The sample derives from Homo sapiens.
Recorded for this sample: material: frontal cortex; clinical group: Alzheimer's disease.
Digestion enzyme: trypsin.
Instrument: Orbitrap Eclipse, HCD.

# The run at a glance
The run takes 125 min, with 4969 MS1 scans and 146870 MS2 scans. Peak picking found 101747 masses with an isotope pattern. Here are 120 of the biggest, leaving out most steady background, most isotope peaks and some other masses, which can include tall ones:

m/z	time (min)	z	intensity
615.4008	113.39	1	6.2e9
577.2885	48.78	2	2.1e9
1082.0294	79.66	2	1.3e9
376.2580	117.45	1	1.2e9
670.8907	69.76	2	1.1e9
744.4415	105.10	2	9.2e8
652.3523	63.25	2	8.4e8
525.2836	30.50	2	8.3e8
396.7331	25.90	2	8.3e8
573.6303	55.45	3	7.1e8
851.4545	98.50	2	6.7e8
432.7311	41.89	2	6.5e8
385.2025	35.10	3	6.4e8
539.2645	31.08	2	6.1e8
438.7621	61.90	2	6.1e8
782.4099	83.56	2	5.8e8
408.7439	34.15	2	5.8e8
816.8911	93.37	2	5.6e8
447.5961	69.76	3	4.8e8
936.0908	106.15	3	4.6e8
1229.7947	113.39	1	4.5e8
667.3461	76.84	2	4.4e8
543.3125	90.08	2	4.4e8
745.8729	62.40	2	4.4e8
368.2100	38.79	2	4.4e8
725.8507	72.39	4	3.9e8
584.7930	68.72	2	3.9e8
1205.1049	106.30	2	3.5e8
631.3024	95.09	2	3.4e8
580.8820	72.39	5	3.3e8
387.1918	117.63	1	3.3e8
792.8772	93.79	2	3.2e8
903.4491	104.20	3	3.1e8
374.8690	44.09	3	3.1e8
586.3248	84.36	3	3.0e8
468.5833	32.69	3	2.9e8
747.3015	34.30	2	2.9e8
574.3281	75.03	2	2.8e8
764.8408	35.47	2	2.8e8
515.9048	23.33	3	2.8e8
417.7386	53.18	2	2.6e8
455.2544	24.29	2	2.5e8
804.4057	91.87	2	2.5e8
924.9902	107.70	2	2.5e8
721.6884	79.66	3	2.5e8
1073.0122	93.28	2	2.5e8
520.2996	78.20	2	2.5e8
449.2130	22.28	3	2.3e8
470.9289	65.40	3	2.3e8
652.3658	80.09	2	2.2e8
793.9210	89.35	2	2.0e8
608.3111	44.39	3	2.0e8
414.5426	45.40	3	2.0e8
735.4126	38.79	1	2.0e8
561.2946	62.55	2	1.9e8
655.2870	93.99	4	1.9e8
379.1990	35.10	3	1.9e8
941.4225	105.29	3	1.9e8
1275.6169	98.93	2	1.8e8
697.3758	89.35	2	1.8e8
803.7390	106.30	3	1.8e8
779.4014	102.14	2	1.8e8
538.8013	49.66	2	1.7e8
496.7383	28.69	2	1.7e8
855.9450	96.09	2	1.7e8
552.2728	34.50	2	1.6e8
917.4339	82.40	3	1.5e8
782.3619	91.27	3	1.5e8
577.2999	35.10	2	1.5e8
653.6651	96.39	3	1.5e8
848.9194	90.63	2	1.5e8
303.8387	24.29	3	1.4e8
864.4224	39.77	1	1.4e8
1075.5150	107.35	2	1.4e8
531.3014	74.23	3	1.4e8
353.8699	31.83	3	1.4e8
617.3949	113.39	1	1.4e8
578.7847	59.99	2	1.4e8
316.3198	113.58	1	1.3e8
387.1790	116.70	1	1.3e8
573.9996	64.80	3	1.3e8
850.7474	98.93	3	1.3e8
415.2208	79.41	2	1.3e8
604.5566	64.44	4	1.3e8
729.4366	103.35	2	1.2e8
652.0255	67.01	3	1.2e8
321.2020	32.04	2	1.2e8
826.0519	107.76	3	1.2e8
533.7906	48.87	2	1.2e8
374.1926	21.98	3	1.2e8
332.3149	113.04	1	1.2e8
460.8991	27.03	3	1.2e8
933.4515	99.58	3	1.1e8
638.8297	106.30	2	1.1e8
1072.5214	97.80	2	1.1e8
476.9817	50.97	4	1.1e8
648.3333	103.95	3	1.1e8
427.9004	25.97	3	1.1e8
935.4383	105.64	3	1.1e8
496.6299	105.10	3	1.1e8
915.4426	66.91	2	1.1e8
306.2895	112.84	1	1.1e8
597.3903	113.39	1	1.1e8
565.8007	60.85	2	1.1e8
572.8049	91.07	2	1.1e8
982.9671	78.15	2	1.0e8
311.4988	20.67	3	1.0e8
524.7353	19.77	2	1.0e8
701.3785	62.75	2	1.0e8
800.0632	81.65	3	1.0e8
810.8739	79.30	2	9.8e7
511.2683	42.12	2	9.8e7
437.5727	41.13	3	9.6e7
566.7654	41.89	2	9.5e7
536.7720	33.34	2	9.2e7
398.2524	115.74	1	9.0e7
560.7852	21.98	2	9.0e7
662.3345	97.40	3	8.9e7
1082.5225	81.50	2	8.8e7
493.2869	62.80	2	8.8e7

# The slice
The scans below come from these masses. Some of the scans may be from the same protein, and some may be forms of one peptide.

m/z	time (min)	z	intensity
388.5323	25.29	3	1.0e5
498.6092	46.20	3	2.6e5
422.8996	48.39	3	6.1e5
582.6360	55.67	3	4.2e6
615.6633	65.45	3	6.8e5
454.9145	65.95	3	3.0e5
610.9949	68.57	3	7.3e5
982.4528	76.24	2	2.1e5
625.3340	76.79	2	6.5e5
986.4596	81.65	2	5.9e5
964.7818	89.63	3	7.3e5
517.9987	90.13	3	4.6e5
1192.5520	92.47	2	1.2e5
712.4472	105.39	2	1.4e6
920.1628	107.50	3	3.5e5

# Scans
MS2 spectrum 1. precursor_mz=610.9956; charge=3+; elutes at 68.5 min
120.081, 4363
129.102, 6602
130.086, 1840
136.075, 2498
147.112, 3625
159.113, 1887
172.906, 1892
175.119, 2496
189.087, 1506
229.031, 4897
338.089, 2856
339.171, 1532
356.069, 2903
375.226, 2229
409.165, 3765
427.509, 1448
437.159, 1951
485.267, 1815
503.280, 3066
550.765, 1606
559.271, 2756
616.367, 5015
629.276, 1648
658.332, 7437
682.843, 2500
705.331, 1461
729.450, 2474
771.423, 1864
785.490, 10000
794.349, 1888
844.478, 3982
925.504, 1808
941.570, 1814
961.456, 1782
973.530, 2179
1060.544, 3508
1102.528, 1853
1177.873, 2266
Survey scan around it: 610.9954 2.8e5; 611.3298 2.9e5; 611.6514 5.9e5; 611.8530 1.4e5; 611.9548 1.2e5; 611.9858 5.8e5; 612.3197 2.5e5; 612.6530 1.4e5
Shortlist:
1. AEKTEVLSEDLLQVEK	confident
Annotation: b6 (658.332), y1-H2O (129.102), y5 (616.367), y7 (844.478), y1 (147.112), y9 (1060.544), y4 (503.280), b5 (559.271), y6 (729.450), y3 (375.226), y8 (973.530), b7 (771.423), b10 (1102.528), y1-NH3 (130.086), y4-H2O (485.267)

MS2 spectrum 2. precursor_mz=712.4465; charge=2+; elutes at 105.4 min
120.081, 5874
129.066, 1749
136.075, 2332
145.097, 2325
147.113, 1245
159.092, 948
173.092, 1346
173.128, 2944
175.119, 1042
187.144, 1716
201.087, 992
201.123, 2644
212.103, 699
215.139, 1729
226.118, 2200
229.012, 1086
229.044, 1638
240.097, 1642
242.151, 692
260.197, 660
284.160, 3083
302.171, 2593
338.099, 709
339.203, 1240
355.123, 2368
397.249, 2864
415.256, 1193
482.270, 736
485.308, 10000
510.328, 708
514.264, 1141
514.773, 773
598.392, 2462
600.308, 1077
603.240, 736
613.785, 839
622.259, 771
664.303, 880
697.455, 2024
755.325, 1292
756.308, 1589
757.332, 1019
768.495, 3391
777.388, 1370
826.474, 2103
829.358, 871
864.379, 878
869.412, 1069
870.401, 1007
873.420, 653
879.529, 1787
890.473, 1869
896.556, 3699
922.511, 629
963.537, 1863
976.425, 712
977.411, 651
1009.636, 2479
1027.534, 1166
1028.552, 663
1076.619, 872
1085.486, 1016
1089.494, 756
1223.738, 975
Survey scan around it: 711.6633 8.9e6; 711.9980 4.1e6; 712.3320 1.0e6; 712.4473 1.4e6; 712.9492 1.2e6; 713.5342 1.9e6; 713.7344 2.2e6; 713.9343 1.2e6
Shortlist:
1. SLTLLQAVLPQIK	confident
Annotation: y4 (485.308), y8 (896.556), y7 (768.495), b3-H2O (284.160), a2 (173.128), b4-H2O (397.249), b2 (201.123), b3 (302.171), y9 (1009.636), y5 (598.392), int PQ (226.118), y6 (697.455), y8-NH3 (879.529), int LT (215.139), int LT-CO (187.144), y1 (147.113), int LPQ (339.203), b4 (415.256), b5-H2O (510.328), int LQ (242.151), y2 (260.197)

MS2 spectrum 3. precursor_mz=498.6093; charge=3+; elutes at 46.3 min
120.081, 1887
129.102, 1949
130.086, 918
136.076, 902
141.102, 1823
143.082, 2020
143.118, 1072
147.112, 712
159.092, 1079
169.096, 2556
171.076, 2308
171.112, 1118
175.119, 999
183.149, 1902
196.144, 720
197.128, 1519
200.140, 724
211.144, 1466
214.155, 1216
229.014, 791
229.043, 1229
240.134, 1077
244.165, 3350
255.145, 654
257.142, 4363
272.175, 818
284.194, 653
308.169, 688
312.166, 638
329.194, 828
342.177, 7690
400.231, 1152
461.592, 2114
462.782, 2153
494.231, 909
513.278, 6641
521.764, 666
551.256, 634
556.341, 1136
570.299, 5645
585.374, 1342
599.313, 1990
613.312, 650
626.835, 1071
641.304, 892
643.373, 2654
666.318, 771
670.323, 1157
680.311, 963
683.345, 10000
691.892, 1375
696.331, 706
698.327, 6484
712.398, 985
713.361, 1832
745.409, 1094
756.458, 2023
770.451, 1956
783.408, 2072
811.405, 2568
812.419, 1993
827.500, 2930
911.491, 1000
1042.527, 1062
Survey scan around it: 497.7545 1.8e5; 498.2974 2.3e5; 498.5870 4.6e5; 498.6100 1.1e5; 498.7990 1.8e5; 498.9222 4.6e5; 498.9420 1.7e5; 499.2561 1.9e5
Shortlist:
1. QLPIMVVGEHKDK	probable
Annotation: y7 (812.419), y1-H2O (129.102), y6 (713.361), a2 (214.155), y11^2 (626.835), y9 (1042.527), y8 (911.491), y1-NH3 (130.086), y1 (147.112), y6-NH3 (696.331), y9^2 (521.764), y4-H2O^2 (255.145)

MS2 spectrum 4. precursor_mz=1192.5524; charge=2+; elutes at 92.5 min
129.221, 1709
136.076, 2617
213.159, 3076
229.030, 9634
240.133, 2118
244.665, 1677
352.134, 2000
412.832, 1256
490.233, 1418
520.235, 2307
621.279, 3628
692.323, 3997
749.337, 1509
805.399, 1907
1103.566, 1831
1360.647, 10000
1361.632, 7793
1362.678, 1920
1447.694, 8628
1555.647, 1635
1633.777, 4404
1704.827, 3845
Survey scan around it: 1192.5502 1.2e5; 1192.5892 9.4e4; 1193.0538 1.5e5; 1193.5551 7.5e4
Shortlist:
1. GSIYC(+57.02)VAWSPC(+57.02)GQLLATGSNDK	probable
Annotation: y13 (1360.647), y14 (1447.694), y15 (1633.777), y7 (692.323), y16 (1704.827), y6 (621.279), Y immonium (136.076), y5 (520.235), b3-H2O (240.133), y8 (805.399), y11 (1103.566)

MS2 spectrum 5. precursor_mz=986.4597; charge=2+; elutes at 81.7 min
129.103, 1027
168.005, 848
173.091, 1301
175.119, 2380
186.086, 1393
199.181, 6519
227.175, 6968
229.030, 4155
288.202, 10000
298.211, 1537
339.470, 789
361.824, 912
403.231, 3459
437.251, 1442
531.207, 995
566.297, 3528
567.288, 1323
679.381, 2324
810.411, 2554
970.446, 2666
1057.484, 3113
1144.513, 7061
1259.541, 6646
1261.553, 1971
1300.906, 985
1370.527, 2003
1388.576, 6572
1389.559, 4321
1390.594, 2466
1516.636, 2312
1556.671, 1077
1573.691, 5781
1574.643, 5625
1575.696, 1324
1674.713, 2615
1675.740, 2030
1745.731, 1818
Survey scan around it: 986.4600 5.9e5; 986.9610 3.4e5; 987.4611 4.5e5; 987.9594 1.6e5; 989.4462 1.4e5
Shortlist:
1. LLATGQEDSSC(+57.02)MLYDIR	confident
Annotation: y2 (288.202), y9 (1144.513), b2 (227.175), y10 (1259.541), y11 (1388.576), a2 (199.181), y13 (1573.691), y4 (566.297), y3 (403.231), y8 (1057.484), y7 (970.446), y14 (1674.713), y6 (810.411), y1 (175.119), y5 (679.381), y12 (1516.636), y15 (1745.731), b3 (298.211), int GQ (186.086), int AT (173.091)

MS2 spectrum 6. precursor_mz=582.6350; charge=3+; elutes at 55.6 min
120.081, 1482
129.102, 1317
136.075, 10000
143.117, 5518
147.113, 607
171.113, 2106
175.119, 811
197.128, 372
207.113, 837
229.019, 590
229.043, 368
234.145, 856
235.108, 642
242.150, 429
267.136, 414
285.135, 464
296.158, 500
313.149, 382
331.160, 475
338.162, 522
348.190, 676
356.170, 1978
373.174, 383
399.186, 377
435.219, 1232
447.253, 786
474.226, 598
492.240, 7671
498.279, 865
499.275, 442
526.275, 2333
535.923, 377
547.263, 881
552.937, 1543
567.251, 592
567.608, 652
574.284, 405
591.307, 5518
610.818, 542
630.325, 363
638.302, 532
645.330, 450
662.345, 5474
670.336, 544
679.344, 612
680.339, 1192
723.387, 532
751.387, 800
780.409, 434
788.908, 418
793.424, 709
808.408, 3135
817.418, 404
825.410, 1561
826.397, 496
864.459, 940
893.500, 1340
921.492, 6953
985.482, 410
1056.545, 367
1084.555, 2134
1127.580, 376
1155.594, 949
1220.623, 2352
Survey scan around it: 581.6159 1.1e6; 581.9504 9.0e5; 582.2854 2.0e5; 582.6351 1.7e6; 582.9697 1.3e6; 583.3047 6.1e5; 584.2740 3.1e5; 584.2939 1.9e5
Shortlist:
1. AVAFHPAGGLYAVGSNSK	confident
Annotation: Y immonium (136.075), y5 (492.240), b10 (921.492), a2 (143.117), y6 (591.307), y7 (662.345), b9 (808.408), y13 (1220.623), b5 (526.275), b11 (1084.555), b2 (171.113), int AFH (356.170), y8 (825.410), F immonium (120.081), a10 (893.500), y1-H2O (129.102), y4 (435.219), b12 (1155.594), a5 (498.279), y2 (234.145), int YA-CO (207.113), b8 (751.387), y3 (348.190), int YA (235.108), y14^2 (679.344), y1 (147.113), y5-H2O (474.226), y14-H2O^2 (670.336), y13^2 (610.818), a8 (723.387), y6^2 (296.158), y3-NH3 (331.160), int FH (285.135), a9 (780.409), b3 (242.150), y6-NH3 (574.284)

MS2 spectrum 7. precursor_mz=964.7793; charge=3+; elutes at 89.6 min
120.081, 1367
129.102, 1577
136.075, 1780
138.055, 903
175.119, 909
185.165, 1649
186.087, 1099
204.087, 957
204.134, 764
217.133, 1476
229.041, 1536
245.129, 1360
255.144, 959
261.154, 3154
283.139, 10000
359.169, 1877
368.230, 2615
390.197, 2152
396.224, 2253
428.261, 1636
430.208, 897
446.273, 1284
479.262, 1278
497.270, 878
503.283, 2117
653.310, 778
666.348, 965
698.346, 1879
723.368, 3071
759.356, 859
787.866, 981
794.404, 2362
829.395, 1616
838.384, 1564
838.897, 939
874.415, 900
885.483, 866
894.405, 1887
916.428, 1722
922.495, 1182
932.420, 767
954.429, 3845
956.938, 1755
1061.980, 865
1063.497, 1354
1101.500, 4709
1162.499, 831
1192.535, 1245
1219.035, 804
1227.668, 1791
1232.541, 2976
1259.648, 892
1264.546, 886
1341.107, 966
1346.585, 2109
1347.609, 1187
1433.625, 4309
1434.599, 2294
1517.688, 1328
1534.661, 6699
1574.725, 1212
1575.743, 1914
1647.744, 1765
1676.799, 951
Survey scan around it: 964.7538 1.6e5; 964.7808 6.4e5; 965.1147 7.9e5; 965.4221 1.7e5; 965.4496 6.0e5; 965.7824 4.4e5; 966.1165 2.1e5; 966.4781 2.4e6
Shortlist:
1. VLPFNAETC(+57.02)NATGPDLEFSMHDGTIR	probable
Annotation: y6 (698.346), y8 (916.428), a2 (185.165), y4-H2O (428.261), y7 (829.395), y15^2 (838.384), F immonium (120.081), y9 (1063.497), y13 (1517.688), y4 (446.273), y10 (1192.535), y14 (1574.725), y14^2 (787.866), y1 (175.119), y13^2 (759.356), y11^2 (653.310)

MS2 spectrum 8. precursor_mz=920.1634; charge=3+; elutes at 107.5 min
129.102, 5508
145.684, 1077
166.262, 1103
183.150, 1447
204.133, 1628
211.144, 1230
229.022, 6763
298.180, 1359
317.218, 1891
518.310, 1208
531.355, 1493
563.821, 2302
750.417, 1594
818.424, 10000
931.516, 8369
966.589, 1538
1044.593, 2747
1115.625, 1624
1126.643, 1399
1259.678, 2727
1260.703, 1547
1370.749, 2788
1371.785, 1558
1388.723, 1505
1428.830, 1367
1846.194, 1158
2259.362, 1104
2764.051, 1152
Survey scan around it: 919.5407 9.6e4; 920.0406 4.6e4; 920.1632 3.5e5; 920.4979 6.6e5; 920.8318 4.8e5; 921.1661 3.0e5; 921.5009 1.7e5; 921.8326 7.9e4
Shortlist:
1. KLPLTTLAQC(+57.02)LMEGSAILGDDTLLGK	probable
Annotation: y8 (818.424), y9 (931.516), y1-H2O (129.102), b12 (1370.749), y10 (1044.593), y13 (1259.678), b10^2 (563.821), y3 (317.218), y2 (204.133), y11 (1115.625), b13^2 (750.417), b9 (966.589), y14 (1388.723), y5 (531.355), int LP-CO (183.150), b10 (1126.643), int LP (211.144)

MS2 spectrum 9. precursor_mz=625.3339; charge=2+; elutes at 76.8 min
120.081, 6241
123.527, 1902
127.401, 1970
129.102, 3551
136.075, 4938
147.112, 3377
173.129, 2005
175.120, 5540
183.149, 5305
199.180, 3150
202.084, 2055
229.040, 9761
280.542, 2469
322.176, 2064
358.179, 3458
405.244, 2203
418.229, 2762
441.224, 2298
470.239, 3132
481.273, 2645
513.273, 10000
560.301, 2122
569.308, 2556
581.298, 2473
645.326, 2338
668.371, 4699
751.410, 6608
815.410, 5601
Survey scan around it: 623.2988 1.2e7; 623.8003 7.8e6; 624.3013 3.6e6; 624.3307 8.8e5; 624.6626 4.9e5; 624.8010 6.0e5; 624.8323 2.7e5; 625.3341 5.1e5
Shortlist:
1. (-17.03)-QLPIM(+15.99)VVGEHK	confident
Annotation: y9^2 (513.273), y7-CH4SO (751.410), y7 (815.410), y6 (668.371), y1-H2O (129.102), int PIM(+15.99) (358.179), y1 (147.112), y4 (470.239), b4-NH3 (418.229), y9-CH4SO^2 (481.273), y5 (569.308), b3 (322.176)

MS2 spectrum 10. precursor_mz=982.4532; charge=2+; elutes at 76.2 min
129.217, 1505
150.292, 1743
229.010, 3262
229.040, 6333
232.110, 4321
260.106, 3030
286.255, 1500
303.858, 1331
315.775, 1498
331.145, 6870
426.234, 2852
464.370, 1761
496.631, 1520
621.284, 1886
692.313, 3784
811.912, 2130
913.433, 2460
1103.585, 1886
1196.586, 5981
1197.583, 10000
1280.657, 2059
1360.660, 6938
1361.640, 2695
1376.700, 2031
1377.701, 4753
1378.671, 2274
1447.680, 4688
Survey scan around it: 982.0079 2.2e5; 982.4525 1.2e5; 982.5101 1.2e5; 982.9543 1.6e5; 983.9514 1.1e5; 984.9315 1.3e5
Relative to scan 4, this peptide measures about 420.20 Da lighter. The peaks in common include scan 4's y6, y7, y11, y13 and y14.
Shortlist:
1. C(+57.02)VAWSPC(+57.02)GQLLATGSNDK	probable
Annotation: y13 (1360.660), b3 (331.145), y14 (1447.680), a2 (232.110), y7 (692.313), b2 (260.106), y6 (621.284), y11 (1103.585)

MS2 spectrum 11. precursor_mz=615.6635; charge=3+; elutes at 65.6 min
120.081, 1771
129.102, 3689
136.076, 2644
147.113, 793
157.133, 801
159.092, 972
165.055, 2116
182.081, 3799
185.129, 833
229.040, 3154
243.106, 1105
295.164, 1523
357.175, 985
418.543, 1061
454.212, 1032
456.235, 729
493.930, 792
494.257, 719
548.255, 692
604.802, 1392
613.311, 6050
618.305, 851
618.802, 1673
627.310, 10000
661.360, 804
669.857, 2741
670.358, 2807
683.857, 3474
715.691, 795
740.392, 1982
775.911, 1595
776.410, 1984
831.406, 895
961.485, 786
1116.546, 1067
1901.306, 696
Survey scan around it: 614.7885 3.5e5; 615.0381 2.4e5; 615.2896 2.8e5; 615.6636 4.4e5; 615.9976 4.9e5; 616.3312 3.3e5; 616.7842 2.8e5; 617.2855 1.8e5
Shortlist:
1. GQGLHALSGHTGHILALY	probable
Annotation: b13^2 (627.310), y1 (182.081), b14^2 (683.857), Y immonium (136.076), b16^2 M+1 (776.410), b15^2 (740.392), b13-NH3^2 (618.802), b16^2 (775.911), y2 (295.164), b3 (243.106), b12 (1116.546), b13-H2O^2 (618.305), int AL (185.129), int AL-CO (157.133)

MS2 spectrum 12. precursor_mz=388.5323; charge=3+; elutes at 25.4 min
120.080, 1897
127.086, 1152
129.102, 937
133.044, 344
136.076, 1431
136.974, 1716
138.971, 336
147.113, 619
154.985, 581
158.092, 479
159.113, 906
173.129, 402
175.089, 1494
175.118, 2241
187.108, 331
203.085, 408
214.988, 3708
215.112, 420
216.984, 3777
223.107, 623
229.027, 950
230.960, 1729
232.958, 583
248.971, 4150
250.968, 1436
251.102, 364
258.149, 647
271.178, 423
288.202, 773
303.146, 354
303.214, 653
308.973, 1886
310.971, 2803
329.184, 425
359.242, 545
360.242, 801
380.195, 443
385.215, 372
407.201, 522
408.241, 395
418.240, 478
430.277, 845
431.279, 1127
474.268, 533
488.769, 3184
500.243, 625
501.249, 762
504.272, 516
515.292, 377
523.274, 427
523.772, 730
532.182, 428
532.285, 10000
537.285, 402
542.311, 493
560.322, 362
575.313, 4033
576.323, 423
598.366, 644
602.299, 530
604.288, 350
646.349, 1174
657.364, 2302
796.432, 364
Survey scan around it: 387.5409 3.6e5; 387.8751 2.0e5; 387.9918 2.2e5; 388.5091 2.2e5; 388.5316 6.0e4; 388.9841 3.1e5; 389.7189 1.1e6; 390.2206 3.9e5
Shortlist:
1. KM(+15.99)AEQEQRK	unlikely
2. TRESEEQKR as its M+1 isotope	unlikely
Annotation (first sequence): y3 (431.279), y1-H2O (129.102), y2 (303.214), b8-H2O^2 (500.243), y1 (147.113), y4-H2O (542.311), y4 (560.322), b5 (604.288)

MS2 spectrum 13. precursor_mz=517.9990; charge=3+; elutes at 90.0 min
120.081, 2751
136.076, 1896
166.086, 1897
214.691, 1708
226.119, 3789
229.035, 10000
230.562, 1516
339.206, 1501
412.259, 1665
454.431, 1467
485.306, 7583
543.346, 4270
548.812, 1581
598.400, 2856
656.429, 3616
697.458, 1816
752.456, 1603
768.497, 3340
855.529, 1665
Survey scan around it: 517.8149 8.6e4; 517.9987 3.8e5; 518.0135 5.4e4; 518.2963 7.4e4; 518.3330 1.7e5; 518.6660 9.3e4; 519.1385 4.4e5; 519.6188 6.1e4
Against scan 2, the neutral mass is about 128.10 Da heavier. Shared peaks include that scan's y4, y5, y6 and y7. Shifted by that mass: that scan's b4 to 543.346 (b5 here).
Shortlist:
1. KSLTLLQAVLPQIK	probable
Annotation: y4 (485.306), b5 (543.346), int PQ (226.119), b6 (656.429), y7 (768.497), y5 (598.400), y6 (697.458), b4-H2O (412.259), b8 (855.529)

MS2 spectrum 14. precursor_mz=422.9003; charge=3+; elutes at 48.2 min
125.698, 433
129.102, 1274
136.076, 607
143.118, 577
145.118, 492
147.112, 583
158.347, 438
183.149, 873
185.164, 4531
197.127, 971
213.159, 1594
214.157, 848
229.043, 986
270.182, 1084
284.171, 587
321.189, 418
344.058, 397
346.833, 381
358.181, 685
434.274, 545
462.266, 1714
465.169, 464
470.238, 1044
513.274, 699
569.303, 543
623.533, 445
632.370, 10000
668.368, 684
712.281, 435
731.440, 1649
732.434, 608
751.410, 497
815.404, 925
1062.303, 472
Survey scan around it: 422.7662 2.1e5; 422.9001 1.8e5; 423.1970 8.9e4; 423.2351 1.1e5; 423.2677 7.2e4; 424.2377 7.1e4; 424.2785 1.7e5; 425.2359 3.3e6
Relative to scan 9, this peptide measures about 17.03 Da heavier. Shared peaks include that scan's y1, y4, y5, y6, y7 and y9^2.
Shortlist:
1. QLPIM(+15.99)VVGEHK	confident
Annotation: y1-H2O (129.102), y4 (470.238), y7 (815.404), a2 (214.157), y9^2 (513.274), y6 (668.368), y2 (284.171), y1 (147.112), b4-H2O (434.274), y5 (569.303), y7-CH4SO (751.410), b3-H2O (321.189)

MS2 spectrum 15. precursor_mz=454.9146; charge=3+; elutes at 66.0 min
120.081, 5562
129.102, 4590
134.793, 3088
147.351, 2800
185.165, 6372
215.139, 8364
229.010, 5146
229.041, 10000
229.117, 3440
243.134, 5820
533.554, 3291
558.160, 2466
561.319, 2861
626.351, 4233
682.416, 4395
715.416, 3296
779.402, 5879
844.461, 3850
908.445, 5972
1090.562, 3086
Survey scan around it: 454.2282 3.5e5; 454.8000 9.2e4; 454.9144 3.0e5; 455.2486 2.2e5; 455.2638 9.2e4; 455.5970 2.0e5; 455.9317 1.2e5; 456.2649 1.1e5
Shortlist: no reliable match

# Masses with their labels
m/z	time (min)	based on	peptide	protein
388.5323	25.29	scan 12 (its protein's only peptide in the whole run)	KM(+15.99)AEQEQRK (only a guess)	RPL7L1, if the peptide is right (rests on one peptide)
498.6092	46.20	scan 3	QLPIMVVGEHKDK	WDR47
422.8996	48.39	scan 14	QLPIM(+15.99)VVGEHK	WDR47
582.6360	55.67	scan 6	AVAFHPAGGLYAVGSNSK	WDR47
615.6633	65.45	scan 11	GQGLHALSGHTGHILALY	WDR47
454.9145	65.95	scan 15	unlabelled	-
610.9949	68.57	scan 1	AEKTEVLSEDLLQVEK	ARHGAP44
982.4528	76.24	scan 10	C(+57.02)VAWSPC(+57.02)GQLLATGSNDK	WDR47
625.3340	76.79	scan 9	(-17.03)-QLPIM(+15.99)VVGEHK	WDR47
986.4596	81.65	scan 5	LLATGQEDSSC(+57.02)MLYDIR	WDR47
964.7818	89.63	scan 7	VLPFNAETC(+57.02)NATGPDLEFSMHDGTIR	WDR47
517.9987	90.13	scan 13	KSLTLLQAVLPQIK	ARHGAP44
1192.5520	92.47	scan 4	GSIYC(+57.02)VAWSPC(+57.02)GQLLATGSNDK	WDR47
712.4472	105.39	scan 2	SLTLLQAVLPQIK	ARHGAP44
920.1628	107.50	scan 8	KLPLTTLAQC(+57.02)LMEGSAILGDDTLLGK	ARHGAP44

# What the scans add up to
- Scans 1, 2, 8 and 13: 4 peptides of Rho GTPase-activating protein 44 (ARHGAP44, Q17R89). These scans cover residues 19-34, 68-93 and 228-241 of its 818 residues.
- Scans 3, 4, 5, 6, 7, 9, 10, 11 and 14: 8 peptides of WD repeat-containing protein 47 (WDR47, O94967). These scans cover residues 611-628, 662-683, 687-712, 745-762, 814-830 and 878-890 of its 919 residues.